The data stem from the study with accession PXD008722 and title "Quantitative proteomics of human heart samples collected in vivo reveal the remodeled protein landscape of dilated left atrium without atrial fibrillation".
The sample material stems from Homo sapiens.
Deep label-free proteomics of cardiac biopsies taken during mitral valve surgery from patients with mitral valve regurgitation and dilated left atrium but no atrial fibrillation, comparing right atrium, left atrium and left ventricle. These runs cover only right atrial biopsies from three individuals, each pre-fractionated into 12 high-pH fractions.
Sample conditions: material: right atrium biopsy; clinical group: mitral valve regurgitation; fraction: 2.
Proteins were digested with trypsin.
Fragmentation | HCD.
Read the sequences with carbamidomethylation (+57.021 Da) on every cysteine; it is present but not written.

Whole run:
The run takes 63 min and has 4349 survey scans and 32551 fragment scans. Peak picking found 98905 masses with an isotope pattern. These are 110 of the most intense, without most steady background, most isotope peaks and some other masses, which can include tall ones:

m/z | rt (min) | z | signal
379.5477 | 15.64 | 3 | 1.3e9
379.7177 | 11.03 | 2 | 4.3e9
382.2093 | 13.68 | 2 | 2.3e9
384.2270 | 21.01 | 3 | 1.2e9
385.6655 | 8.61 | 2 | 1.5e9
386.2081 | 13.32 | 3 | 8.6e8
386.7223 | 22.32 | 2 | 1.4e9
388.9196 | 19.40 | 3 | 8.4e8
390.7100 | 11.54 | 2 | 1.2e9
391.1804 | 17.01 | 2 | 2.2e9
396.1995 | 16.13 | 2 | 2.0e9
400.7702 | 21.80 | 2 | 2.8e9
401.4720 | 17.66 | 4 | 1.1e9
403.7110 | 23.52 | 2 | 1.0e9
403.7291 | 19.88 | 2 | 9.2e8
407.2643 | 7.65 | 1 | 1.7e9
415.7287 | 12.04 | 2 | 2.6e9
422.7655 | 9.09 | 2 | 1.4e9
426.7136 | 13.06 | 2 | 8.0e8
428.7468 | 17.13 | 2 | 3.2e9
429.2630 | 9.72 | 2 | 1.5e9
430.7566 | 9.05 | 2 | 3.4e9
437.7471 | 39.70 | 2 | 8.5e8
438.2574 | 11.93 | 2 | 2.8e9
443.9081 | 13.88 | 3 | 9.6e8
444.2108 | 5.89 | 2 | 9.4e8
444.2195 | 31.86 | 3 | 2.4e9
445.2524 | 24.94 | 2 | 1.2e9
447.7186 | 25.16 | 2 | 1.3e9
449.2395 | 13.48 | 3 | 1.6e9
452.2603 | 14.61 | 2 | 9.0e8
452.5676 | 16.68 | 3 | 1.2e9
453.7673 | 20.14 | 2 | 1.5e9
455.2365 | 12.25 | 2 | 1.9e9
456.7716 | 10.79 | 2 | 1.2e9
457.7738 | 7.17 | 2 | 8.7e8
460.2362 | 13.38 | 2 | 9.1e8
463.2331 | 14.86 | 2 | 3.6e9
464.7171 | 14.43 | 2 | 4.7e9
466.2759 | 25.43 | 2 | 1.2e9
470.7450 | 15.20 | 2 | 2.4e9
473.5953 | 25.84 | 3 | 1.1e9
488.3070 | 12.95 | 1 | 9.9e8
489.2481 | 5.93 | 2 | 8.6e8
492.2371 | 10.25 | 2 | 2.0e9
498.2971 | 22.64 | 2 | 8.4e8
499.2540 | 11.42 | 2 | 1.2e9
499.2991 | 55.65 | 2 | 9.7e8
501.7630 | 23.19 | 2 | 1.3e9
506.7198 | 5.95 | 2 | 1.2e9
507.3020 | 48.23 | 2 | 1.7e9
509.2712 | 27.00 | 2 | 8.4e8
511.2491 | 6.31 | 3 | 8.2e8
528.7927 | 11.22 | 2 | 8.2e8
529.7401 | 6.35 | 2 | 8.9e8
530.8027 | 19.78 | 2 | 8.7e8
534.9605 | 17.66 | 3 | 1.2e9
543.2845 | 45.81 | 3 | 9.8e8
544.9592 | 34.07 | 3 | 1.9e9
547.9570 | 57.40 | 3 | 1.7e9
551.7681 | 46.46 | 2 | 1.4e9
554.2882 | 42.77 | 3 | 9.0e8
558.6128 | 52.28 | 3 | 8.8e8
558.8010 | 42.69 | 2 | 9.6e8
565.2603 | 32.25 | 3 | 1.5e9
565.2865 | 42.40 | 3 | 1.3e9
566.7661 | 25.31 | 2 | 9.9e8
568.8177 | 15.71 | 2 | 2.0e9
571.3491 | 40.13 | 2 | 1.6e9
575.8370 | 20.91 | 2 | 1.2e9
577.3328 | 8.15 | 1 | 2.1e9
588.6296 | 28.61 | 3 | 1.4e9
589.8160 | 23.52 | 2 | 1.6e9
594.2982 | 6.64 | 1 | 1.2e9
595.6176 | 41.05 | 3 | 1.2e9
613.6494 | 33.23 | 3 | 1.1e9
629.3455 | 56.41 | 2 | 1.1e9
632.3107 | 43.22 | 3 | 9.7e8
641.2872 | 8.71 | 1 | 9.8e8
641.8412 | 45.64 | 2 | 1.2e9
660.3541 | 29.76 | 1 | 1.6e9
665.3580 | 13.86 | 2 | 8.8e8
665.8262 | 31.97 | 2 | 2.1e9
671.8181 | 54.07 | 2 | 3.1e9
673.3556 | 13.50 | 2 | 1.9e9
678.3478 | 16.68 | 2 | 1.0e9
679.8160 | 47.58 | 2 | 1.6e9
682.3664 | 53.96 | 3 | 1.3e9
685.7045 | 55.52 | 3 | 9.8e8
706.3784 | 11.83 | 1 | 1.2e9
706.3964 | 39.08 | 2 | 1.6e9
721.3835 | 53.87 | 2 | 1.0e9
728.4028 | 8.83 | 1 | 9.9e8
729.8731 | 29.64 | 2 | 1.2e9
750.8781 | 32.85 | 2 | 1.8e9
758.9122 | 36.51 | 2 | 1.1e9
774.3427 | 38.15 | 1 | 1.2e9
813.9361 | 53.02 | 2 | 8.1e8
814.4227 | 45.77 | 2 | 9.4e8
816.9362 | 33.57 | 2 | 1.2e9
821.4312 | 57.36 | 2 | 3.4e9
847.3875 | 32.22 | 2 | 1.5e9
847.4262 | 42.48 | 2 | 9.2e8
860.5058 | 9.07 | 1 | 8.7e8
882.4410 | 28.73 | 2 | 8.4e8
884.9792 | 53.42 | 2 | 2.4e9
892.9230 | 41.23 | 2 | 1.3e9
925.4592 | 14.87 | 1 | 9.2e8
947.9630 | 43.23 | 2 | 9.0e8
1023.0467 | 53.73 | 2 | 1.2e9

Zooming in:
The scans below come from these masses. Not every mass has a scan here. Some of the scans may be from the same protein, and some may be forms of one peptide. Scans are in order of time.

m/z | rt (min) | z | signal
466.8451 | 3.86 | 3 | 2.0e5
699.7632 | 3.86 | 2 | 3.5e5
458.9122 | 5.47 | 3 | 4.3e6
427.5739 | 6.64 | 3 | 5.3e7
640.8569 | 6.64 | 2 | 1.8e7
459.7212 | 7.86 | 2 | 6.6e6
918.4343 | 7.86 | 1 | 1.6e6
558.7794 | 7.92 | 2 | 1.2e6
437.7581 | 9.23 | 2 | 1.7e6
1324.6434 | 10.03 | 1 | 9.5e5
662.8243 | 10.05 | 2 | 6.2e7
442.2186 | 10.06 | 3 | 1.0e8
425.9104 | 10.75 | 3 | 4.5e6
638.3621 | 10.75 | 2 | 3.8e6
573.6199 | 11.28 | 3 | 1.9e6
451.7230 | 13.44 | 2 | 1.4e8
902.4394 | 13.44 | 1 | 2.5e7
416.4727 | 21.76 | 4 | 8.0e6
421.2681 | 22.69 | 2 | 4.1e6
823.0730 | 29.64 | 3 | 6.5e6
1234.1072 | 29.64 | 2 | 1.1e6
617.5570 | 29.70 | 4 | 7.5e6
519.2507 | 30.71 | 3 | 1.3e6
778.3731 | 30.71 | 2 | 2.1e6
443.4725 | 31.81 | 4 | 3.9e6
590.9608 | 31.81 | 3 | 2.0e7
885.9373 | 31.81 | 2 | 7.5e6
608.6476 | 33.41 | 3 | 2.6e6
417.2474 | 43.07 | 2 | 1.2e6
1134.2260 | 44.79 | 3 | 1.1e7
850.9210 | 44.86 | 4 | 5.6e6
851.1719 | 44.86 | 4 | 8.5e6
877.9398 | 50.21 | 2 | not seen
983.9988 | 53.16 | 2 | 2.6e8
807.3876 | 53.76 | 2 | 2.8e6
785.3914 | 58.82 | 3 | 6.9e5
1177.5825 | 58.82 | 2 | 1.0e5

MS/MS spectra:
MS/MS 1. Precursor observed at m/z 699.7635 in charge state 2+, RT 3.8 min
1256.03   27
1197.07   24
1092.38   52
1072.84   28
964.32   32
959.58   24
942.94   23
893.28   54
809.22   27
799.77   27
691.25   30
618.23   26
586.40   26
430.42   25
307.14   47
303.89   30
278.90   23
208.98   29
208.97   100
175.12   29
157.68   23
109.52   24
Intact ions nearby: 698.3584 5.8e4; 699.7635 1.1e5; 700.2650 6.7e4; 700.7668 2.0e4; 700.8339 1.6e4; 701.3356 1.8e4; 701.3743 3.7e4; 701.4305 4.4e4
Possible peptides: {"GRECDCDAQCK": "90%"}
From: Proteoglycan 4 (PRG4, Q92954)
Ion assignments:
| m/z | ion |
|---|---|
| 307.14 | y2 |
| 618.23 | b5 |
| 691.25 | p-NH3^2+ |
| 893.28 | b7 |
| 964.32 | b8 |
| 1092.38 | b9 |

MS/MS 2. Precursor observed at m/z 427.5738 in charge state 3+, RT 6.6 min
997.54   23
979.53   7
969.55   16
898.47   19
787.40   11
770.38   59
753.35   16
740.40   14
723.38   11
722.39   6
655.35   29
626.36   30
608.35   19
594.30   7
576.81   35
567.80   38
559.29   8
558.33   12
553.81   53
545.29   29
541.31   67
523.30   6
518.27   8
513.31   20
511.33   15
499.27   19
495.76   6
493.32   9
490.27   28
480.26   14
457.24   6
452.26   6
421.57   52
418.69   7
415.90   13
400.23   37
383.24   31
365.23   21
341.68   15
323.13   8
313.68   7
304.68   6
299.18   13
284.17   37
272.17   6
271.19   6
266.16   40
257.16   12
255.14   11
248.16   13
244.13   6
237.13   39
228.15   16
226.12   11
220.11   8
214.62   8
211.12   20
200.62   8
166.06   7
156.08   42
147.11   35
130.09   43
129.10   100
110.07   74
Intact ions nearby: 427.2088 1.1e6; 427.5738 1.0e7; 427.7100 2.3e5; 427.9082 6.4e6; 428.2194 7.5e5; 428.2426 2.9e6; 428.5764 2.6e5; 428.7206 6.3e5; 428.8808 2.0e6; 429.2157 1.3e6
Possible peptides: {"ARAELNDKVHK": "99%"}
From: Myosin-11 (MYH11, P35749)
Ion assignments:
| m/z | ion |
|---|---|
| 110.07 | imm. H |
| 129.10 | y1-H2O |
| 130.09 | y1-NH3 |
| 147.11 | y1 |
| 211.12 | b2-NH3 |
| 214.62 | b4^2+ |
| 228.15 | b2 |
| 237.13 | internal VH |
| 244.13 | internal DK |
| 266.16 | y2-H2O |
| 271.19 | a3 |
| 284.17 | y2 |
| 299.18 | b3 |
| 304.68 | y5-H2O^2+ |
| 313.68 | y5^2+ |
| 365.23 | y3-H2O |
| 383.24 | y3 |
| 421.57 | p-H2O^3+ |
| 457.24 | internal NDKV |
| 480.26 | internal DKVH |
| 490.27 | b9-H2O^2+ |
| 493.32 | y4-H2O |
| 499.27 | b9^2+ |
| 511.33 | y4 |
| 513.31 | a5 |
| 523.30 | b5-H2O |
| 541.31 | b5 |
| 559.29 | b10-NH3^2+ |
| 567.80 | b10^2+ |
| 608.35 | y5-H2O |
| 626.36 | y5 |
| 655.35 | b6 |
| 722.39 | y6-H2O |
| 723.38 | y6-NH3 |
| 740.40 | y6 |
| 753.35 | b7-NH3 |
| 770.38 | b7 |
| 898.47 | b8 |
| 969.55 | a9 |
| 979.53 | b9-H2O |
| 997.54 | b9 |

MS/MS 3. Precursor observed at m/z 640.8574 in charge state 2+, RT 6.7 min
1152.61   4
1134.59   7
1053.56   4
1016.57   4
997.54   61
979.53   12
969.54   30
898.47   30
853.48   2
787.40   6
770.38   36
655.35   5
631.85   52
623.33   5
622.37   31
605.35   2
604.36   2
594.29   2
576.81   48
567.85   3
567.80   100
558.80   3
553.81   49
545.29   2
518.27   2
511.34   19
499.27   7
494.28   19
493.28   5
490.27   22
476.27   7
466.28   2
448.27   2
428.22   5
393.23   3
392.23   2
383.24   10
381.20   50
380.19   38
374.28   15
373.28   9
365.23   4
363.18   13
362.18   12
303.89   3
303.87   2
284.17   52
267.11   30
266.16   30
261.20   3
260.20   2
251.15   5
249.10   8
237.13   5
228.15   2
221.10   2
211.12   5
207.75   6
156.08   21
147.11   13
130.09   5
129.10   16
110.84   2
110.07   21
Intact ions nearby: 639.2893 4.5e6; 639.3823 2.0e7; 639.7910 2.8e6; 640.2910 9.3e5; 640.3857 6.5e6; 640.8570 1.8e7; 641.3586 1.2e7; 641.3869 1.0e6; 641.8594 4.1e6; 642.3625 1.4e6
The same neutral mass as scan 2, in a different charge state and at about the same time. Shared peaks include that scan's b8, b9, b9^2+, b10^2+, y1, y2, y3 and y4.
Possible peptides: {"ARAELNDKVHK": "99%"}
From: Myosin-11 (MYH11, P35749)
Ion assignments:
| m/z | ion |
|---|---|
| 110.07 | imm. H |
| 129.10 | y1-H2O |
| 130.09 | y1-NH3 |
| 147.11 | y1 |
| 211.12 | b2-NH3 |
| 228.15 | b2 |
| 237.13 | internal VH |
| 266.16 | y2-H2O |
| 284.17 | y2 |
| 365.23 | y3-H2O |
| 383.24 | y3 |
| 428.22 | b4 |
| 490.27 | b9-H2O^2+ |
| 499.27 | b9^2+ |
| 511.34 | y4 |
| 558.80 | b10-H2O^2+ |
| 567.80 | b10^2+ |
| 631.85 | p-H2O^2+ |
| 655.35 | b6 |
| 770.38 | b7 |
| 853.48 | y7 |
| 898.47 | b8 |
| 969.54 | a9 |
| 979.53 | b9-H2O |
| 997.54 | b9 |
| 1053.56 | y9 |
| 1134.59 | b10 |

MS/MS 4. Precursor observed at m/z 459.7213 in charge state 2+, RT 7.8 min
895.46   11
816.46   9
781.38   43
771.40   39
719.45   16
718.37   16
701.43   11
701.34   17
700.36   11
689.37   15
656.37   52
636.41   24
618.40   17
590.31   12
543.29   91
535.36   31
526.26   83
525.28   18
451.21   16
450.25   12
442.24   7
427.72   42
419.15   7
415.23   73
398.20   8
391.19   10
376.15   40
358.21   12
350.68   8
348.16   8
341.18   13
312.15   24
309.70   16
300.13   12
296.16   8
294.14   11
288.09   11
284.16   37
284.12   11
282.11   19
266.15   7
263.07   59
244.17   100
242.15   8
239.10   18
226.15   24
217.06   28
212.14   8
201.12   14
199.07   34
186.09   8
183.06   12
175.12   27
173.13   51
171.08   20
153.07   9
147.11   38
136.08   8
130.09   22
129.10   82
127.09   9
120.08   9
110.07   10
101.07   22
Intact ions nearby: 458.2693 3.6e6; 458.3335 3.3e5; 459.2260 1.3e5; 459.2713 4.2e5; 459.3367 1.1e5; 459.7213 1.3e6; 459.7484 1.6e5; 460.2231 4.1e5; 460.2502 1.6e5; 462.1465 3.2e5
Possible peptides: {"M[Oxidation]DIQGNPK": "99%"}
From: Myosin-binding protein H-like (MYBPHL, A2RUH7)
Ion assignments:
| m/z | ion |
|---|---|
| 101.07 | imm. Q |
| 129.10 | y1-H2O |
| 130.09 | y1-NH3 |
| 147.11 | y1 |
| 186.09 | internal QG |
| 199.07 | b2-CH4SO |
| 226.15 | y2-H2O |
| 242.15 | internal IQ |
| 244.17 | y2 |
| 263.07 | b2 |
| 300.13 | internal QGN |
| 312.15 | b3-CH4SO |
| 341.18 | y3-NH3 |
| 348.16 | a3 |
| 358.21 | y3 |
| 376.15 | b3 |
| 398.20 | y4-NH3 |
| 415.23 | y4 |
| 427.72 | p-CH4SO^2+ |
| 451.21 | p-NH3^2+ |
| 526.26 | y5-NH3 |
| 543.29 | y5 |
| 656.37 | y6 |
| 771.40 | y7 |

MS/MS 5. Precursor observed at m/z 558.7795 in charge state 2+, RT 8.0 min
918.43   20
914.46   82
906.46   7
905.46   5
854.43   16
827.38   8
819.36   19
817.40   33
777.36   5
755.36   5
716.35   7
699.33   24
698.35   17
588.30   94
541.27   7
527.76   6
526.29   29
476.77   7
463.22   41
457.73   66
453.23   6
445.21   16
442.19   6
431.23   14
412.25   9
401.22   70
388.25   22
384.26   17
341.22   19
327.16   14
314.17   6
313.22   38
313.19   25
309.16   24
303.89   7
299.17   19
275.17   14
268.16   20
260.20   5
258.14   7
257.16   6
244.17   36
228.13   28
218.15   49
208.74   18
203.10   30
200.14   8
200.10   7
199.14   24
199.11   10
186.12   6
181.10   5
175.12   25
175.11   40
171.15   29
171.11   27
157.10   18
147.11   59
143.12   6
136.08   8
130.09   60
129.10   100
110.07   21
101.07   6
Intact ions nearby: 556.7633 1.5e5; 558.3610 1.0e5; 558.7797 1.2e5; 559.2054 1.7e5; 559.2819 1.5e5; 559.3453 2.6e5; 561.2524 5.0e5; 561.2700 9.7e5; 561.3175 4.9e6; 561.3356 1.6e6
Possible peptides: {"TTPTQPSEQK": "95%"}
From: SR-related and CTD-associated factor 4 (SCAF4, O95104)
Ion assignments:
| m/z | ion |
|---|---|
| 101.07 | imm. Q |
| 129.10 | y1-H2O |
| 130.09 | y1-NH3 |
| 147.11 | y1 |
| 175.11 | a2 |
| 203.10 | b2 |
| 257.16 | y2-H2O |
| 258.14 | y2-NH3 |
| 275.17 | y2 |
| 309.16 | internal PTQ-H2O |
| 327.16 | internal PTQ |
| 442.19 | internal QPSE |
| 457.73 | y8^2+ |
| 588.30 | y5 |
| 698.35 | y6-H2O |
| 699.33 | y6-NH3 |
| 716.35 | y6 |
| 817.40 | y7 |
| 914.46 | y8 |

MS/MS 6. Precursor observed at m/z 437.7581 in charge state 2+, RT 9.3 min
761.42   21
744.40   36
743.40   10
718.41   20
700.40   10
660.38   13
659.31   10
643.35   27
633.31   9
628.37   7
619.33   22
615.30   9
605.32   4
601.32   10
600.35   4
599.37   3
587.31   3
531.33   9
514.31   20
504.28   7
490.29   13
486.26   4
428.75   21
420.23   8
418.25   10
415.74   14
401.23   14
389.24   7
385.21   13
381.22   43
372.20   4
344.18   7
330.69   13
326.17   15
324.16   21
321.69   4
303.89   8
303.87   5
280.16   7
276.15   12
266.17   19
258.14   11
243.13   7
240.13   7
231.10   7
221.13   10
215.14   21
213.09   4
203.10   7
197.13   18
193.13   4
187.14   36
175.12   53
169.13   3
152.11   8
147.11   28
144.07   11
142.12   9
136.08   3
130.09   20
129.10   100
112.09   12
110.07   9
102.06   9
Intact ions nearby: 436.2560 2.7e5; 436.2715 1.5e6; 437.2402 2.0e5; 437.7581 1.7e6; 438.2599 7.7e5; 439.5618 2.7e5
Possible peptides: {"LTEISRR": "95%"}
From: Thyroid receptor-interacting protein 11 (TRIP11, Q15643)
Ion assignments:
| m/z | ion |
|---|---|
| 102.06 | imm. E |
| 112.09 | imm. R-NH3 |
| 175.12 | y1 |
| 187.14 | a2 |
| 197.13 | b2-H2O |
| 203.10 | internal TE-CO |
| 213.09 | internal TE-H2O |
| 215.14 | b2 |
| 231.10 | internal TE |
| 243.13 | internal EI |
| 266.17 | y4^2+ |
| 321.69 | y5-H2O^2+ |
| 326.17 | b3-H2O |
| 330.69 | y5^2+ |
| 344.18 | b3 |
| 381.22 | y6^2+ |
| 401.23 | y3-NH3 |
| 418.25 | y3 |
| 428.75 | p-H2O^2+ |
| 514.31 | y4-NH3 |
| 531.33 | y4 |
| 643.35 | y5-NH3 |
| 660.38 | y5 |
| 700.40 | b6 |
| 744.40 | y6-NH3 |
| 761.42 | y6 |

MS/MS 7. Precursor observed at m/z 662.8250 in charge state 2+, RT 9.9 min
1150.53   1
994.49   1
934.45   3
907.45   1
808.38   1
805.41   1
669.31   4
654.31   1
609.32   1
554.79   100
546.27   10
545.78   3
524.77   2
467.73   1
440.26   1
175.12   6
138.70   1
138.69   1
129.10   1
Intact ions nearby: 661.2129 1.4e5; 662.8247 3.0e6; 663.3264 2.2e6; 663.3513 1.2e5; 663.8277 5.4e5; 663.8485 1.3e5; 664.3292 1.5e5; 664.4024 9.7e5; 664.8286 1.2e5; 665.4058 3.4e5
Possible peptides: {"TDPSVRPMHER": "90%"}
From: OCIA domain-containing protein 1 (OCIAD1, Q9NX40)
Ion assignments:
| m/z | ion |
|---|---|
| 175.12 | y1 |
| 440.26 | internal PSVR |
| 545.78 | y9-H2O^2+ |
| 546.27 | y9-NH3^2+ |
| 554.79 | y9^2+ |
| 654.31 | p-NH3^2+ |
| 669.31 | y5 |
| 808.38 | y6-NH3 |
| 907.45 | y7-NH3 |
| 994.49 | y8-NH3 |
| 1150.53 | b10 |

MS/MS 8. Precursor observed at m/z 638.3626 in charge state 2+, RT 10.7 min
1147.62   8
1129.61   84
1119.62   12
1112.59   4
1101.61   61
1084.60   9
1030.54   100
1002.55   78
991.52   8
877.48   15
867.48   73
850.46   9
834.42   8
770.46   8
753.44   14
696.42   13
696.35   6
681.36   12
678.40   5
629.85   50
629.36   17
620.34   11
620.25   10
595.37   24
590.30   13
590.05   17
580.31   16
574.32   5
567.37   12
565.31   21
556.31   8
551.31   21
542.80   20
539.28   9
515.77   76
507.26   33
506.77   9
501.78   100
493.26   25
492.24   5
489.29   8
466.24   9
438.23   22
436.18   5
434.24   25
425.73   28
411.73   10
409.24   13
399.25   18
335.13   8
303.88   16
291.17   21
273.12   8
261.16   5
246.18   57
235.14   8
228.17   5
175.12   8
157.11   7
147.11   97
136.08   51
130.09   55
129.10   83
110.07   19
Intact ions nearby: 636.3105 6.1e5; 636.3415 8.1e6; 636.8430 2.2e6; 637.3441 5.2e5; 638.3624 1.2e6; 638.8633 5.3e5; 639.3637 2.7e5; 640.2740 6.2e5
Possible peptides: {"RKNPVTGNYVK": "99%"}
From: 5'-AMP-activated protein kinase catalytic subunit alpha-2 (PRKAA2, P54646)
Ion assignments:
| m/z | ion |
|---|---|
| 129.10 | y1-H2O |
| 130.09 | y1-NH3 |
| 136.08 | imm. Y |
| 147.11 | y1 |
| 228.17 | y2-H2O |
| 246.18 | y2 |
| 273.12 | internal TGN |
| 335.13 | internal GNY |
| 399.25 | b3 |
| 409.24 | y3 |
| 425.73 | b8-NH3^2+ |
| 434.24 | b8^2+ |
| 436.18 | internal TGNY |
| 506.77 | b9-H2O^2+ |
| 507.26 | b9-NH3^2+ |
| 515.77 | b9^2+ |
| 551.31 | y10-H2O^2+ |
| 556.31 | b10-H2O^2+ |
| 565.31 | b10^2+ |
| 567.37 | a5 |
| 580.31 | y5 |
| 595.37 | b5 |
| 629.36 | p-H2O^2+ |
| 629.85 | p-NH3^2+ |
| 678.40 | b6-H2O |
| 681.36 | y6 |
| 696.42 | b6 |
| 753.44 | b7 |
| 850.46 | b8-NH3 |
| 867.48 | b8 |
| 877.48 | y8 |
| 991.52 | y9 |
| 1002.55 | a9 |
| 1030.54 | b9 |
| 1101.61 | y10-H2O |
| 1112.59 | b10-NH3 |
| 1119.62 | y10 |
| 1129.61 | b10 |

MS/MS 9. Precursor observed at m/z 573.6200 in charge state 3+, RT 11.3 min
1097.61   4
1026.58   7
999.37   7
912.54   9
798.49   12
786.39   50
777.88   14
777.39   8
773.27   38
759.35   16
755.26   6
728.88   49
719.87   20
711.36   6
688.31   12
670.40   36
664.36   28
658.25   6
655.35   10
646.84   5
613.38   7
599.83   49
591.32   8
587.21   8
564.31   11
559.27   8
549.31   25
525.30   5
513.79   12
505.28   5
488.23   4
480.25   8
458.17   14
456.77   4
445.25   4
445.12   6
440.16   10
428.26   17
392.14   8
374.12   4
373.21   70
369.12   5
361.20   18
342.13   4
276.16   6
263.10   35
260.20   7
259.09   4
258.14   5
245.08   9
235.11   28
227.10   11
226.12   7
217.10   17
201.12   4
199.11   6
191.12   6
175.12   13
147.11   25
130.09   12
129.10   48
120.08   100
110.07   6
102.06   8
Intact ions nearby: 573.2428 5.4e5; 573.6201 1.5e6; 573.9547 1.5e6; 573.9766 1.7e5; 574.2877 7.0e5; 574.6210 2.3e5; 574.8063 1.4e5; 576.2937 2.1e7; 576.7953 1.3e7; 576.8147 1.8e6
Possible peptides: {"FDEETANNKGGKGPVR": "99%"}
From: Tropomodulin-2 (TMOD2, Q9NZR1)
Ion assignments:
| m/z | ion |
|---|---|
| 102.06 | imm. E |
| 120.08 | imm. F |
| 175.12 | y1 |
| 235.11 | a2 |
| 245.08 | internal DE |
| 259.09 | internal EE |
| 263.10 | b2 |
| 374.12 | internal DEE |
| 392.14 | b3 |
| 428.26 | y4 |
| 456.77 | y9^2+ |
| 505.28 | y10-NH3^2+ |
| 513.79 | y10^2+ |
| 549.31 | y11^2+ |
| 591.32 | y12-NH3^2+ |
| 599.83 | y12^2+ |
| 613.38 | y6 |
| 655.35 | y13-H2O^2+ |
| 664.36 | y13^2+ |
| 670.40 | y7 |
| 719.87 | y14-H2O^2+ |
| 728.88 | y14^2+ |
| 777.39 | y15-H2O^2+ |
| 777.88 | y15-NH3^2+ |
| 786.39 | y15^2+ |
| 798.49 | y8 |
| 912.54 | y9 |
| 1026.58 | y10 |
| 1097.61 | y11 |

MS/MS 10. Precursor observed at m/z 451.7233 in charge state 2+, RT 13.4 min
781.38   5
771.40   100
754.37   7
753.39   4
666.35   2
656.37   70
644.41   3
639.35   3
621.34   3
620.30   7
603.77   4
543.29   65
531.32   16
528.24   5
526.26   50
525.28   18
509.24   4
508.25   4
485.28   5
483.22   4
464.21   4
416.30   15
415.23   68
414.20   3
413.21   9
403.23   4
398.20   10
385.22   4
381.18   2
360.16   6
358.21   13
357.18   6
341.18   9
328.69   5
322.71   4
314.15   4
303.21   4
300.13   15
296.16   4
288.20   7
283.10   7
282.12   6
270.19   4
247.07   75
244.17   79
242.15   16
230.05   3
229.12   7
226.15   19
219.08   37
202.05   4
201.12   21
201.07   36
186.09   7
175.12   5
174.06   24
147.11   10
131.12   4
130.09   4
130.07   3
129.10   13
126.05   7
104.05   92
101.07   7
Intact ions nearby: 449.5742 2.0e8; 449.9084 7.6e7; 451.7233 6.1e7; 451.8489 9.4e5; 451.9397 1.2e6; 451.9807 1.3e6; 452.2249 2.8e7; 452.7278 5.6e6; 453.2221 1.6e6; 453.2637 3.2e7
Relative to scan 4, this peptide measures about 16.00 Da lighter. The peaks in common include scan 4's y1, y2, y3, y4, y5, y6 and y7. Moved by the same mass: scan 4's b2 to 247.07, b3 to 360.16.
Possible peptides: {"MDIQGNPK": "99%"}
From: Myosin-binding protein H-like (MYBPHL, A2RUH7)
Ion assignments:
| m/z | ion |
|---|---|
| 101.07 | imm. Q |
| 104.05 | imm. M |
| 129.10 | y1-H2O |
| 130.09 | y1-NH3 |
| 147.11 | y1 |
| 186.09 | internal QG |
| 201.12 | internal DI-CO |
| 219.08 | a2 |
| 226.15 | y2-H2O |
| 229.12 | internal DI |
| 242.15 | internal IQ |
| 244.17 | y2 |
| 247.07 | b2 |
| 300.13 | internal QGN |
| 328.69 | y6^2+ |
| 341.18 | y3-NH3 |
| 357.18 | internal DIQ |
| 358.21 | y3 |
| 360.16 | b3 |
| 398.20 | y4-NH3 |
| 413.21 | internal IQGN |
| 414.20 | internal DIQG |
| 415.23 | y4 |
| 526.26 | y5-NH3 |
| 543.29 | y5 |
| 639.35 | y6-NH3 |
| 656.37 | y6 |
| 753.39 | y7-H2O |
| 754.37 | y7-NH3 |
| 771.40 | y7 |

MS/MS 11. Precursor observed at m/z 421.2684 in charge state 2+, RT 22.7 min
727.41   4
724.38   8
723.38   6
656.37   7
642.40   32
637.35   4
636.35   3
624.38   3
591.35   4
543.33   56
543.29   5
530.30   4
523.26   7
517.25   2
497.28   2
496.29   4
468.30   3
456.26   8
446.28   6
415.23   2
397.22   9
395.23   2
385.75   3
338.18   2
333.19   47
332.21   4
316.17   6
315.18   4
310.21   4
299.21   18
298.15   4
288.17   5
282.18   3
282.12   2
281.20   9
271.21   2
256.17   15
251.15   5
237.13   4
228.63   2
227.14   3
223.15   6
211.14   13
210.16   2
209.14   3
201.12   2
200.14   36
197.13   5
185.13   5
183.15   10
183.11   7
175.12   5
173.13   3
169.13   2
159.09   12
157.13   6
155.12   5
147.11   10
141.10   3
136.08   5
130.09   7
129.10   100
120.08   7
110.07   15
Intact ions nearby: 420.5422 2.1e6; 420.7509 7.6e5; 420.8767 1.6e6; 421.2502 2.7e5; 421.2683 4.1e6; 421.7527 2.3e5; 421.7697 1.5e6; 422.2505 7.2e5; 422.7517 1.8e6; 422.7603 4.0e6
Possible peptides: {"AKVPIWK": "99%"}
From: Molybdopterin synthase catalytic subunit (MOCS2, O96007)
Ion assignments:
| m/z | ion |
|---|---|
| 129.10 | y1-H2O |
| 130.09 | y1-NH3 |
| 147.11 | y1 |
| 159.09 | imm. W |
| 169.13 | internal VP-CO |
| 183.11 | b2-NH3 |
| 183.15 | internal PI-CO |
| 197.13 | internal VP |
| 200.14 | b2 |
| 211.14 | internal PI |
| 271.21 | a3 |
| 281.20 | b3-H2O |
| 282.18 | b3-NH3 |
| 299.21 | b3 |
| 310.21 | internal VPI |
| 315.18 | y2-H2O |
| 316.17 | y2-NH3 |
| 333.19 | y2 |
| 385.75 | y6^2+ |
| 397.22 | internal PIW |
| 446.28 | y3 |
| 496.29 | internal VPIW |
| 543.33 | y4 |
| 642.40 | y5 |

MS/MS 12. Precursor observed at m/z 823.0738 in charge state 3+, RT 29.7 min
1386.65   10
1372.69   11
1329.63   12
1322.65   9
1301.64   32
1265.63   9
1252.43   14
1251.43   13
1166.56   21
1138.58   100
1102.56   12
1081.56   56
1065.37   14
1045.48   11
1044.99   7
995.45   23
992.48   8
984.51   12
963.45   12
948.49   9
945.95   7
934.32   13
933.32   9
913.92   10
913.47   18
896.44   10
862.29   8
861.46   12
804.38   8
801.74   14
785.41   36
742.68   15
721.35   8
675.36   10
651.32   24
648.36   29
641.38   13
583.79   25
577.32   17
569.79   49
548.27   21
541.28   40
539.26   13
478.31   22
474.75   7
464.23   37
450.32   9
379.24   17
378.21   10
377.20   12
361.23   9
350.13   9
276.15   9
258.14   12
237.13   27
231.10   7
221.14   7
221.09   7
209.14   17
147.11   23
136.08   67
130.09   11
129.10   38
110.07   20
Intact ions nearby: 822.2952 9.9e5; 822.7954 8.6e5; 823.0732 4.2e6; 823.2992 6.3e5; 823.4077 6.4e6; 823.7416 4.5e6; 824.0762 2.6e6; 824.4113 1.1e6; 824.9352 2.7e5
Possible peptides: {"KIHVYGYSM[Oxidation]AYGPAQHAISTEK": "99%"}
From: 14 kDa phosphohistidine phosphatase (PHPT1, Q9NRX4)
Ion assignments:
| m/z | ion |
|---|---|
| 110.07 | imm. H |
| 129.10 | y1-H2O |
| 130.09 | y1-NH3 |
| 136.08 | imm. Y |
| 147.11 | y1 |
| 209.14 | internal HV-CO |
| 221.09 | internal YG |
| 231.10 | internal TE |
| 237.13 | internal HV |
| 258.14 | y2-H2O |
| 276.15 | y2 |
| 361.23 | b3-H2O |
| 377.20 | y3 |
| 379.24 | b3 |
| 450.32 | a4 |
| 464.23 | y4 |
| 474.75 | b8^2+ |
| 478.31 | b4 |
| 539.26 | b9-H2O^2+ |
| 541.28 | y10^2+ |
| 548.27 | b9^2+ |
| 569.79 | y11^2+ |
| 577.32 | y5 |
| 583.79 | b10^2+ |
| 641.38 | b5 |
| 648.36 | y6 |
| 651.32 | y12^2+ |
| 742.68 | y20^3+ |
| 785.41 | y7 |
| 801.74 | p-CH4SO^3+ |
| 861.46 | b7 |
| 896.44 | y8-NH3 |
| 913.47 | y8 |
| 913.92 | y17^2+ |
| 945.95 | b17^2+ |
| 948.49 | b8 |
| 963.45 | y18-CH4SO^2+ |
| 984.51 | y9 |
| 995.45 | y18^2+ |
| 1044.99 | y19^2+ |
| 1045.48 | y19^2+ iso1 |
| 1081.56 | y10 |
| 1102.56 | b10-CH4SO |
| 1138.58 | y11 |
| 1166.56 | b10 |
| 1265.63 | b11-CH4SO |
| 1301.64 | y12 |
| 1322.65 | b12-CH4SO |
| 1329.63 | b11 |
| 1372.69 | y13 |
| 1386.65 | b12 |

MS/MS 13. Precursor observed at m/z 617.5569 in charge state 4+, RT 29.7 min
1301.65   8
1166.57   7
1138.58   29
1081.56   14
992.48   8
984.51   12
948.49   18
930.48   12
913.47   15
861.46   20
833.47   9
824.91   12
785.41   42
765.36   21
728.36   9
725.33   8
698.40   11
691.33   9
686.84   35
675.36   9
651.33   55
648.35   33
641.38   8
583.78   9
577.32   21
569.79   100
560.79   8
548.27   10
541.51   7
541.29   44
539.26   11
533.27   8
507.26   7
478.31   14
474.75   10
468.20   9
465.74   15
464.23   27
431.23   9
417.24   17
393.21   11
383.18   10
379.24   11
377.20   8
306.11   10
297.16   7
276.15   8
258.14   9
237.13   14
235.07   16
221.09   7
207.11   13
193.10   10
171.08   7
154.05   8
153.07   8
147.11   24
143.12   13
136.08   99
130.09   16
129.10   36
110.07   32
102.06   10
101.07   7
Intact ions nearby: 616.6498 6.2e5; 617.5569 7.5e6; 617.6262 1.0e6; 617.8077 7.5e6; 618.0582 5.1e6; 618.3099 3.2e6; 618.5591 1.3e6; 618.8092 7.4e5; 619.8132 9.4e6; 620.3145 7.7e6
Same neutral mass as scan 12, at another charge and at about the same time. The peaks in common include scan 12's y8, y9, y10, y10^2+, y11, y11^2+, y12 and y12^2+.
Possible peptides: {"KIHVYGYSM[Oxidation]AYGPAQHAISTEK": "99%"}
From: 14 kDa phosphohistidine phosphatase (PHPT1, Q9NRX4)
Ion assignments:
| m/z | ion |
|---|---|
| 101.07 | imm. Q |
| 102.06 | imm. E |
| 110.07 | imm. H |
| 129.10 | y1-H2O |
| 130.09 | y1-NH3 |
| 136.08 | imm. Y |
| 147.11 | y1 |
| 193.10 | internal YG-CO |
| 221.09 | internal YG |
| 235.07 | internal SM[Oxidation] |
| 237.13 | internal HV |
| 258.14 | y2-H2O |
| 276.15 | y2 |
| 297.16 | internal PAQ |
| 306.11 | internal SM[Oxidation]A |
| 377.20 | y3 |
| 379.24 | b3 |
| 393.21 | y7^2+ |
| 431.23 | b7^2+ |
| 464.23 | y4 |
| 465.74 | b8-H2O^2+ |
| 474.75 | b8^2+ |
| 478.31 | b4 |
| 539.26 | b9-H2O^2+ |
| 541.29 | y10^2+ |
| 548.27 | b9^2+ |
| 560.79 | y11-H2O^2+ |
| 569.79 | y11^2+ |
| 577.32 | y5 |
| 583.78 | b10^2+ |
| 641.38 | b5 |
| 648.35 | y6 |
| 651.33 | y12^2+ |
| 686.84 | y13^2+ |
| 698.40 | b6 |
| 785.41 | y7 |
| 833.47 | a7 |
| 861.46 | b7 |
| 913.47 | y8 |
| 930.48 | b8-H2O |
| 948.49 | b8 |
| 984.51 | y9 |
| 1081.56 | y10 |
| 1138.58 | y11 |
| 1166.57 | b10 |
| 1301.65 | y12 |

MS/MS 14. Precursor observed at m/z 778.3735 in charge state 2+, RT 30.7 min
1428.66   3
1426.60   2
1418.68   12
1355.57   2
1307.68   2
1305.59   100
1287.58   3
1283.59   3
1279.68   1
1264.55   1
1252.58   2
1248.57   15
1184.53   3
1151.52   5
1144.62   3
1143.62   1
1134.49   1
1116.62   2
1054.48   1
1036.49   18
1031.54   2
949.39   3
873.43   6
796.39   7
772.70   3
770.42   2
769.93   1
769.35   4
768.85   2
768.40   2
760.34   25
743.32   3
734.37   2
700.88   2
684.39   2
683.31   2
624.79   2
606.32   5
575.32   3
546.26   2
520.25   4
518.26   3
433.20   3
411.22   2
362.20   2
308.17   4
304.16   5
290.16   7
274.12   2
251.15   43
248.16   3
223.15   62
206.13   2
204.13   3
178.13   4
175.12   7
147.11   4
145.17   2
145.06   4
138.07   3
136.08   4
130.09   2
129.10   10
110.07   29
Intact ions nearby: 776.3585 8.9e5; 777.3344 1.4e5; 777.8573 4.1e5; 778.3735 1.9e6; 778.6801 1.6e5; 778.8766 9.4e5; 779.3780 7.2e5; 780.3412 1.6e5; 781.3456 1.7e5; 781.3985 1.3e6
Possible peptides: {"HIGPDYIPTEEER": "99%"}
From: OCIA domain-containing protein 1 (OCIAD1, Q9NX40)
Ion assignments:
| m/z | ion |
|---|---|
| 110.07 | imm. H |
| 136.08 | imm. Y |
| 175.12 | y1 |
| 223.15 | a2 |
| 251.15 | b2 |
| 290.16 | b3-H2O |
| 304.16 | y2 |
| 308.17 | b3 |
| 433.20 | y3 |
| 520.25 | b5 |
| 624.79 | y10^2+ |
| 683.31 | b6 |
| 743.32 | y6-NH3 |
| 760.34 | y6 |
| 768.40 | a7 |
| 796.39 | b7 |
| 873.43 | y7 |
| 1036.49 | y8 |
| 1134.49 | y9-NH3 |
| 1151.52 | y9 |
| 1248.57 | y10 |
| 1252.58 | b11 |
| 1287.58 | y11-H2O |
| 1305.59 | y11 |
| 1418.68 | y12 |

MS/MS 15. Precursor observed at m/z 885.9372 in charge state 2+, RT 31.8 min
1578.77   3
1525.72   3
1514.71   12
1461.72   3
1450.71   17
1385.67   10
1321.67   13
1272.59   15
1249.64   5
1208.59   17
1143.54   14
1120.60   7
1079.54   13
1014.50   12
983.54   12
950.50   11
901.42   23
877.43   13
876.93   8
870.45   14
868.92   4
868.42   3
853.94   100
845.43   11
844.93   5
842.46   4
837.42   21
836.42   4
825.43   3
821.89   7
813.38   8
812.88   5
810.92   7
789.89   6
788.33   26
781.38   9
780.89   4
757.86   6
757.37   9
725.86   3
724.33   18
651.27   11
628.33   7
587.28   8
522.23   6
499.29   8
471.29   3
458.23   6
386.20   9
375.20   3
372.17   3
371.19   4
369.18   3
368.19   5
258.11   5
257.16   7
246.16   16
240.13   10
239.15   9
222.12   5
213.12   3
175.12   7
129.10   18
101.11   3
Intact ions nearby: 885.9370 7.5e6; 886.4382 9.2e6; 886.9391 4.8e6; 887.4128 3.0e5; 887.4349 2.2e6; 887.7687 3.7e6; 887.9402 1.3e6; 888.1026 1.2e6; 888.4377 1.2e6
Possible peptides: {"KQELEEILHEM[Oxidation]EAR": "99%"}
From: Myosin-11 (MYH11, P35749)
Ion assignments:
| m/z | ion |
|---|---|
| 101.11 | a1 |
| 175.12 | y1 |
| 239.15 | b2-H2O |
| 240.13 | b2-NH3 |
| 246.16 | y2 |
| 257.16 | b2 |
| 258.11 | internal QE |
| 368.19 | b3-H2O |
| 369.18 | b3-NH3 |
| 371.19 | internal QEL |
| 372.17 | internal ELE |
| 375.20 | y3 |
| 386.20 | b3 |
| 458.23 | y4-CH4SO |
| 471.29 | a4 |
| 499.29 | b4 |
| 522.23 | y4 |
| 587.28 | y5-CH4SO |
| 628.33 | b5 |
| 651.27 | y5 |
| 724.33 | y6-CH4SO |
| 725.86 | y12-CH4SO^2+ |
| 757.37 | b6 |
| 757.86 | y12^2+ |
| 788.33 | y6 |
| 789.89 | y13-CH4SO^2+ |
| 812.88 | y13-H2O^2+ |
| 813.38 | y13-NH3^2+ |
| 821.89 | y13^2+ |
| 837.42 | y7-CH4SO |
| 842.46 | a7 |
| 853.94 | p-CH4SO^2+ |
| 870.45 | b7 |
| 876.93 | p-H2O^2+ |
| 877.43 | p-NH3^2+ |
| 901.42 | y7 |
| 950.50 | y8-CH4SO |
| 983.54 | b8 |
| 1014.50 | y8 |
| 1079.54 | y9-CH4SO |
| 1120.60 | b9 |
| 1143.54 | y9 |
| 1208.59 | y10-CH4SO |
| 1249.64 | b10 |
| 1272.59 | y10 |
| 1321.67 | y11-CH4SO |
| 1385.67 | y11 |
| 1450.71 | y12-CH4SO |
| 1461.72 | b12-CH4SO |
| 1514.71 | y12 |
| 1525.72 | b12 |
| 1578.77 | y13-CH4SO |

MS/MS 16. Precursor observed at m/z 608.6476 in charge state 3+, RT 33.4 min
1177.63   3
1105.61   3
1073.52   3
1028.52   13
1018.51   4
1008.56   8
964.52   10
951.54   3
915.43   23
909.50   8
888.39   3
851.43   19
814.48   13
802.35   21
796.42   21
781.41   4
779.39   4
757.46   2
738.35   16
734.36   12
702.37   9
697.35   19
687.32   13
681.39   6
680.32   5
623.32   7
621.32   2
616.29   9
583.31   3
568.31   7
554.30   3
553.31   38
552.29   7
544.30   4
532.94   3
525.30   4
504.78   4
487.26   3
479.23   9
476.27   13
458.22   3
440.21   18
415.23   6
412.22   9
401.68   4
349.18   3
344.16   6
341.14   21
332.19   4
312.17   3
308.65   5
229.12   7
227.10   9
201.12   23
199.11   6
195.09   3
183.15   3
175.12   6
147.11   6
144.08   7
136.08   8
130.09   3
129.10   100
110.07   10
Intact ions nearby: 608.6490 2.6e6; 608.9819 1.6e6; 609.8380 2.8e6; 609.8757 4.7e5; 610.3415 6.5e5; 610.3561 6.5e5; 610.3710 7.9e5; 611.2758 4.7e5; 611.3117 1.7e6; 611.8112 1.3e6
Possible peptides: {"DLKPENVLLDAHM[Oxidation]NAK": "99%"}
From: 5'-AMP-activated protein kinase catalytic subunit alpha-2 (PRKAA2, P54646) (or a close relative)
Ion assignments:
| m/z | ion |
|---|---|
| 110.07 | imm. H |
| 129.10 | y1-H2O |
| 130.09 | y1-NH3 |
| 147.11 | y1 |
| 199.11 | internal PE-CO |
| 201.12 | a2 |
| 227.10 | internal PE |
| 229.12 | b2 |
| 308.65 | y5^2+ |
| 312.17 | y6-CH4SO^2+ |
| 332.19 | y3 |
| 341.14 | internal PEN |
| 344.16 | y6^2+ |
| 349.18 | b6^2+ |
| 401.68 | y7^2+ |
| 415.23 | y4-CH4SO |
| 440.21 | internal PENV |
| 458.22 | y8^2+ |
| 479.23 | y4 |
| 552.29 | y5-CH4SO |
| 583.31 | b5 |
| 616.29 | y5 |
| 621.32 | y11^2+ |
| 623.32 | y6-CH4SO |
| 680.32 | b6-NH3 |
| 687.32 | y6 |
| 697.35 | b6 |
| 702.37 | y13-CH4SO^2+ |
| 734.36 | y13^2+ |
| 738.35 | y7-CH4SO |
| 779.39 | b7-NH3 |
| 796.42 | b7 |
| 802.35 | y7 |
| 851.43 | y8-CH4SO |
| 909.50 | b8 |
| 915.43 | y8 |
| 964.52 | y9-CH4SO |
| 1028.52 | y9 |
| 1177.63 | y11-CH4SO |

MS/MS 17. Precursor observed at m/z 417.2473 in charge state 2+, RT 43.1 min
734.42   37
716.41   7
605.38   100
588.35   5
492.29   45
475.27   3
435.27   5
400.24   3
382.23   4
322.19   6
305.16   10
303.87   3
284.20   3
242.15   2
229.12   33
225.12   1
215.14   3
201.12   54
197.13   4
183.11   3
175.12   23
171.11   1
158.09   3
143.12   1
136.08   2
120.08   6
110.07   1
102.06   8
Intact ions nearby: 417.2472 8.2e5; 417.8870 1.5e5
Possible peptides: {"VELGLFR": "99%"}
From: GDP-D-glucose phosphorylase 1 (GDPGP1, Q6ZNW5)
Ion assignments:
| m/z | ion |
|---|---|
| 102.06 | imm. E |
| 120.08 | imm. F |
| 143.12 | internal LG-CO |
| 158.09 | y1-NH3 |
| 171.11 | internal LG |
| 175.12 | y1 |
| 201.12 | a2 |
| 229.12 | b2 |
| 284.20 | internal LGL |
| 305.16 | y2-NH3 |
| 322.19 | y2 |
| 435.27 | y3 |
| 475.27 | y4-NH3 |
| 492.29 | y4 |
| 588.35 | y5-NH3 |
| 605.38 | y5 |
| 716.41 | y6-H2O |
| 734.42 | y6 |

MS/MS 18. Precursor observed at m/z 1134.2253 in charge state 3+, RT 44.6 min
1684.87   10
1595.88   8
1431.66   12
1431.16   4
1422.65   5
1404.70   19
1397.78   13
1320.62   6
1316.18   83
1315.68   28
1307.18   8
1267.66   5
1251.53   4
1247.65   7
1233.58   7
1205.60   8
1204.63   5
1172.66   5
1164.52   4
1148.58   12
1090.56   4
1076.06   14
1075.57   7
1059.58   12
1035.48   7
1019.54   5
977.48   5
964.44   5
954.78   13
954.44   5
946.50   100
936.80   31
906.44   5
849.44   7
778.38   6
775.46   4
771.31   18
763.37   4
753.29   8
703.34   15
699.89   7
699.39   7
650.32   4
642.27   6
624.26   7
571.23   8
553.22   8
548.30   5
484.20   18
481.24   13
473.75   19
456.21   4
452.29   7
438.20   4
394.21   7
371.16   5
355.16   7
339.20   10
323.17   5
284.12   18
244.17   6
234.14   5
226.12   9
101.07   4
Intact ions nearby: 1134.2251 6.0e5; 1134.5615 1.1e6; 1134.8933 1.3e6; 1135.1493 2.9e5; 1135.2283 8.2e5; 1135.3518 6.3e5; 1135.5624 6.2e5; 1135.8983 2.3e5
Possible peptides: {"EASPADAEPPQASPGQGAGSPTPQLLPPIEEHPK": "90%"}
From: Myosin-binding protein H-like (MYBPHL, A2RUH7)
Ion assignments:
| m/z | ion |
|---|---|
| 101.07 | imm. Q |
| 226.12 | internal PQ |
| 244.17 | y2 |
| 284.12 | internal PAD |
| 323.17 | internal PPQ |
| 339.20 | internal PQL |
| 355.16 | internal PADA |
| 371.16 | internal SPAD |
| 394.21 | internal PPQA |
| 438.20 | b5-H2O |
| 452.29 | internal PQLL |
| 456.21 | b5 |
| 473.75 | y8^2+ |
| 481.24 | internal PPQAS |
| 484.20 | internal PADAE |
| 553.22 | b6-H2O |
| 571.23 | b6 |
| 624.26 | b7-H2O |
| 642.27 | b7 |
| 699.39 | y12^2+ |
| 699.89 | y12^2+ iso1 |
| 703.34 | internal PPIEEH |
| 771.31 | b8 |
| 849.44 | y7 |
| 946.50 | y8 |
| 1059.58 | y9 |
| 1075.57 | y21^2+ |
| 1076.06 | y21^2+ iso1 |
| 1164.52 | b12 |
| 1172.66 | y10 |
| 1251.53 | b13 |
| 1307.18 | y26-NH3^2+ |
| 1315.68 | y26^2+ |
| 1316.18 | y26^2+ iso1 |
| 1397.78 | y12 |
| 1595.88 | y14 |

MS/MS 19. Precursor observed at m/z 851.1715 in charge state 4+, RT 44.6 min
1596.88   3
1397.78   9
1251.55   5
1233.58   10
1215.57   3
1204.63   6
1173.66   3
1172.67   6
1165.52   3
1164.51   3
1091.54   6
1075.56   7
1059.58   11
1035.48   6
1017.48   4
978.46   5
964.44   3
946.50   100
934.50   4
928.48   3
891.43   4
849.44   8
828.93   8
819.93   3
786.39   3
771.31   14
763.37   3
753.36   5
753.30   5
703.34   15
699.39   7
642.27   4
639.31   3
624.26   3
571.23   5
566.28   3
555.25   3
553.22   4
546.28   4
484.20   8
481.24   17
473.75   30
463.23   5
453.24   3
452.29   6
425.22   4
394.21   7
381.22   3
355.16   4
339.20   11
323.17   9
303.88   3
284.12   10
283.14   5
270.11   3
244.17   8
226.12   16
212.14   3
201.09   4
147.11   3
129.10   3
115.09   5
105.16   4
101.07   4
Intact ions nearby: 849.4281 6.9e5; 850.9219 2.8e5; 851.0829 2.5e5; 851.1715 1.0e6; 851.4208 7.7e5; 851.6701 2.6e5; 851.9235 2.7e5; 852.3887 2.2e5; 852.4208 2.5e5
Possible peptides: {"EASPADAEPPQASPGQGAGSPTPQLLPPIEEHPK selected as M+1": "90%"}
From: Myosin-binding protein H-like (MYBPHL, A2RUH7)
Ion assignments:
| m/z | ion |
|---|---|
| 101.07 | imm. Q |
| 129.10 | y1-H2O |
| 147.11 | y1 |
| 201.09 | b2 |
| 226.12 | internal PQ |
| 244.17 | y2 |
| 270.11 | b3-H2O |
| 283.14 | internal PGQ |
| 284.12 | internal PAD |
| 323.17 | internal PPQ |
| 339.20 | internal PQL |
| 355.16 | internal PADA |
| 381.22 | y3 |
| 394.21 | internal PPQA |
| 425.22 | y7^2+ |
| 452.29 | internal PQLL |
| 473.75 | y8^2+ |
| 481.24 | internal PPQAS |
| 484.20 | internal PADAE |
| 553.22 | b6-H2O |
| 566.28 | internal PPIEE |
| 571.23 | b6 |
| 624.26 | b7-H2O |
| 639.31 | y5 |
| 642.27 | b7 |
| 699.39 | y12^2+ |
| 703.34 | internal PPIEEH |
| 753.30 | b8-H2O |
| 771.31 | b8 |
| 849.44 | y7 |
| 928.48 | y8-H2O |
| 934.50 | y18^2+ |
| 946.50 | y8 |
| 1059.58 | y9 |
| 1075.56 | y21^2+ |
| 1164.51 | b12 |
| 1165.52 | b12 iso1 |
| 1172.67 | y10 |
| 1251.55 | b13 |
| 1397.78 | y12 |

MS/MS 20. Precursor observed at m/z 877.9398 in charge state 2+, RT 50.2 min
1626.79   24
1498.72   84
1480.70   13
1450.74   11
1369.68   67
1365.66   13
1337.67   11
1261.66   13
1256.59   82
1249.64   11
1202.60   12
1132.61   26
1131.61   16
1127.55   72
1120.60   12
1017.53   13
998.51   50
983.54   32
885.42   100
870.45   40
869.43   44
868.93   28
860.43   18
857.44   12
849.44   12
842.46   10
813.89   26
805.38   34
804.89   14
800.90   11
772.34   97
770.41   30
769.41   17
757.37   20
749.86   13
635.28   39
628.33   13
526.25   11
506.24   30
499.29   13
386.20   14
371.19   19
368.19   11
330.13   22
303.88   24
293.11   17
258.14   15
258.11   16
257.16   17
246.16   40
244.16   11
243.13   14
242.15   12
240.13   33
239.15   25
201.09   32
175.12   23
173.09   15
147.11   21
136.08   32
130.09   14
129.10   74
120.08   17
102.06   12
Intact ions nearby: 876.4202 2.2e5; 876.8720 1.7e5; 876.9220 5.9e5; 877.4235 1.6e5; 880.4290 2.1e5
Relative to scan 15, this peptide measures about 15.99 Da lighter. The peaks in common include that scan's b5, b6, b7, b8, b9, b10, y1 and y2. Shifted by that mass: scan 15's y4 to 506.24, y5 to 635.28, y6 to 772.34, y7 to 885.42, y8 to 998.51.
Possible peptides: {"KQELEEILHEMEAR": "99%"}
From: Myosin-11 (MYH11, P35749)
Ion assignments:
| m/z | ion |
|---|---|
| 102.06 | imm. E |
| 173.09 | internal EA-CO |
| 175.12 | y1 |
| 201.09 | internal EA |
| 239.15 | b2-H2O |
| 240.13 | b2-NH3 |
| 243.13 | internal EL |
| 246.16 | y2 |
| 257.16 | b2 |
| 258.11 | internal QE |
| 368.19 | b3-H2O |
| 371.19 | internal QEL |
| 386.20 | b3 |
| 499.29 | b4 |
| 506.24 | y4 |
| 628.33 | b5 |
| 635.28 | y5 |
| 749.86 | y12^2+ |
| 757.37 | b6 |
| 772.34 | y6 |
| 804.89 | y13-H2O^2+ |
| 805.38 | y13-NH3^2+ |
| 813.89 | y13^2+ |
| 842.46 | a7 |
| 868.93 | p-H2O^2+ |
| 869.43 | p-NH3^2+ |
| 870.45 | b7 |
| 885.42 | y7 |
| 983.54 | b8 |
| 998.51 | y8 |
| 1120.60 | b9 |
| 1127.55 | y9 |
| 1249.64 | b10 |
| 1256.59 | y10 |
| 1369.68 | y11 |
| 1480.70 | y12-H2O |
| 1498.72 | y12 |

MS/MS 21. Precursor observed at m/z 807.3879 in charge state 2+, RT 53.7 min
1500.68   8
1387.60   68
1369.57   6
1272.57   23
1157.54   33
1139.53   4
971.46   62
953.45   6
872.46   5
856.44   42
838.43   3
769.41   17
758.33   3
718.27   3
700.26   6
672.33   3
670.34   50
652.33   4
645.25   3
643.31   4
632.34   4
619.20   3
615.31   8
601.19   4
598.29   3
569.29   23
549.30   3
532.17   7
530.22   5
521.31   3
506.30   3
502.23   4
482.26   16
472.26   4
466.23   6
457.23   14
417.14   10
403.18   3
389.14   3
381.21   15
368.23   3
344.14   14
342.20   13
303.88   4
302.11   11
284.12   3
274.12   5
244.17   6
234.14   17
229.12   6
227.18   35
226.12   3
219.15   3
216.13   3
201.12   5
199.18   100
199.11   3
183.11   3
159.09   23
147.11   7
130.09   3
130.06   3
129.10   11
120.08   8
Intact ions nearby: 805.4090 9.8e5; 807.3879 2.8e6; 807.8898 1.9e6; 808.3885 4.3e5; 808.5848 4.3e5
Possible peptides: unidentified

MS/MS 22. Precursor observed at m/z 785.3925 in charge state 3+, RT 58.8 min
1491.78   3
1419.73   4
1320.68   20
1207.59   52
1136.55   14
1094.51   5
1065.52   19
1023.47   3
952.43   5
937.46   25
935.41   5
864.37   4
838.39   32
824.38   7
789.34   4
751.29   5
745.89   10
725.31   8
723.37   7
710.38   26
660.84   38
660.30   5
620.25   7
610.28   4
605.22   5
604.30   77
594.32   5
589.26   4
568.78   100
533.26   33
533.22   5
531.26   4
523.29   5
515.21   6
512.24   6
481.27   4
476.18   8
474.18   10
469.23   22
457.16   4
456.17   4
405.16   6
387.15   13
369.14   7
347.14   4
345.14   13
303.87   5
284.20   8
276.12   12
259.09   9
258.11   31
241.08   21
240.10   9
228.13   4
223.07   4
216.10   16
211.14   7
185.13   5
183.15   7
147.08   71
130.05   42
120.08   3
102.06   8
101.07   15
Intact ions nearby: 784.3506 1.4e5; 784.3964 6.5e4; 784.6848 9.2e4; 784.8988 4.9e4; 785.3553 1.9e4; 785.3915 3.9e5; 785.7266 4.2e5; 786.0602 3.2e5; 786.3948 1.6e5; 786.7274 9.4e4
Possible peptides: {"LPPSQAEDVQAALVALMSQEEQ": "99%"}
From: GDP-D-glucose phosphorylase 1 (GDPGP1, Q6ZNW5)
Ion assignments:
| m/z | ion |
|---|---|
| 101.07 | imm. Q |
| 102.06 | imm. E |
| 130.05 | y1-NH3 |
| 147.08 | y1 |
| 183.15 | a2 |
| 185.13 | internal AL |
| 211.14 | b2 |
| 216.10 | internal SQ |
| 228.13 | internal VQ |
| 258.11 | y2-H2O |
| 259.09 | y2-NH3 |
| 276.12 | y2 |
| 284.20 | internal ALV |
| 345.14 | internal SQE |
| 347.14 | internal MSQ |
| 387.15 | y3-H2O |
| 405.16 | y3 |
| 474.18 | internal SQEE |
| 476.18 | internal MSQE |
| 515.21 | y4-H2O |
| 523.29 | b5 |
| 533.22 | y4 |
| 594.32 | b6 |
| 610.28 | internal PPSQAE |
| 620.25 | y5 |
| 723.37 | b7 |
| 751.29 | y6 |
| 838.39 | b8 |
| 864.37 | y7 |
| 935.41 | y8 |
| 937.46 | b9 |
| 1065.52 | b10 |
| 1136.55 | b11 |
| 1207.59 | b12 |
| 1320.68 | b13 |
| 1419.73 | b14 |

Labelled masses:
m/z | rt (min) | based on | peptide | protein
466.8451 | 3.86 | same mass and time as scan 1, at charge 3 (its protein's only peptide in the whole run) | GRECDCDAQCK | PRG4 (rests on one peptide)
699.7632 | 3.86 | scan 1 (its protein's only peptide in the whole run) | GRECDCDAQCK | PRG4 (rests on one peptide)
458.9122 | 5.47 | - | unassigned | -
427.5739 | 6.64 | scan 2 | ARAELNDKVHK | MYH11
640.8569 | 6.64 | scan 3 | ARAELNDKVHK | MYH11
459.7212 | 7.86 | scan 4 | M[Oxidation]DIQGNPK | MYBPHL
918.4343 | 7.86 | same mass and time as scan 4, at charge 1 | M[Oxidation]DIQGNPK | MYBPHL
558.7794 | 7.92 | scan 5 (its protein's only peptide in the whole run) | TTPTQPSEQK | SCAF4 (rests on one peptide)
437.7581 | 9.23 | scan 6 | LTEISRR | TRIP11
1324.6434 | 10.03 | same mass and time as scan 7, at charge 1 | TDPSVRPMHER | OCIAD1
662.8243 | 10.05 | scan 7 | TDPSVRPMHER | OCIAD1
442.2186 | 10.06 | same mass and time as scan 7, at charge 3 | TDPSVRPMHER | OCIAD1
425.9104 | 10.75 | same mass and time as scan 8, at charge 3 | RKNPVTGNYVK | PRKAA2
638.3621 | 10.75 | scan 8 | RKNPVTGNYVK | PRKAA2
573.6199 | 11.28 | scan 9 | FDEETANNKGGKGPVR | TMOD2
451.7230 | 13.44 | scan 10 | MDIQGNPK | MYBPHL
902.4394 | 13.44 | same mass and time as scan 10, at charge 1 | MDIQGNPK | MYBPHL
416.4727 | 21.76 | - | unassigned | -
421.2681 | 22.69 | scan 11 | AKVPIWK | MOCS2
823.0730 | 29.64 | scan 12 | KIHVYGYSM[Oxidation]AYGPAQHAISTEK | PHPT1
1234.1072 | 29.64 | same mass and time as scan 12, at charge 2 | KIHVYGYSM[Oxidation]AYGPAQHAISTEK | PHPT1
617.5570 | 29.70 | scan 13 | KIHVYGYSM[Oxidation]AYGPAQHAISTEK | PHPT1
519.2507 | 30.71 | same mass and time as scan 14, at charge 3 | HIGPDYIPTEEER | OCIAD1
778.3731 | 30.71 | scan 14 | HIGPDYIPTEEER | OCIAD1
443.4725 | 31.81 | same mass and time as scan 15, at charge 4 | KQELEEILHEM[Oxidation]EAR | MYH11
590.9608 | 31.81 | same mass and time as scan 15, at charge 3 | KQELEEILHEM[Oxidation]EAR | MYH11
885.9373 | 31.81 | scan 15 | KQELEEILHEM[Oxidation]EAR | MYH11
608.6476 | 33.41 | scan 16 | DLKPENVLLDAHM[Oxidation]NAK | PRKAA2 (or a close relative)
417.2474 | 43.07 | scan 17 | VELGLFR | GDPGP1
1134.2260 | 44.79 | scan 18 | EASPADAEPPQASPGQGAGSPTPQLLPPIEEHPK | MYBPHL
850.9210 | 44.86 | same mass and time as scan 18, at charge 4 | EASPADAEPPQASPGQGAGSPTPQLLPPIEEHPK | MYBPHL
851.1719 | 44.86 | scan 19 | EASPADAEPPQASPGQGAGSPTPQLLPPIEEHPK selected as M+1 | MYBPHL
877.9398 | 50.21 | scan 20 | KQELEEILHEMEAR | MYH11
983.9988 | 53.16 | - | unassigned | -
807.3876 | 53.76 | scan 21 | unassigned | -
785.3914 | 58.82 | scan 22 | LPPSQAEDVQAALVALMSQEEQ | GDPGP1
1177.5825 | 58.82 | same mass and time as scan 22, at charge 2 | LPPSQAEDVQAALVALMSQEEQ | GDPGP1

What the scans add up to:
- Scans 2, 3, 15 and 20: 2 peptides of Myosin-11 (MYH11, P35749). These scans cover residues 917-930 and 1274-1284 of its 1972 residues.
- Scans 4, 10, 18 and 19: 2 peptides of Myosin-binding protein H-like (MYBPHL, A2RUH7). These scans cover residues 19-52 and 299-306 of its 354 residues.
- Scans 7 and 14: 2 peptides of OCIA domain-containing protein 1 (OCIAD1, Q9NX40). These scans cover residues 20-32 and 218-228 of its 245 residues.
- Scans 8 and 16: 2 peptides of 5'-AMP-activated protein kinase catalytic subunit alpha-2 (PRKAA2, P54646). These scans cover residues 139-154 and 442-452 of its 552 residues. 1 of the peptides could also come from a close relative.
- Scans 17 and 22: 2 peptides of GDP-D-glucose phosphorylase 1 (GDPGP1, Q6ZNW5). These scans cover residues 71-77 and 364-385 of its 385 residues.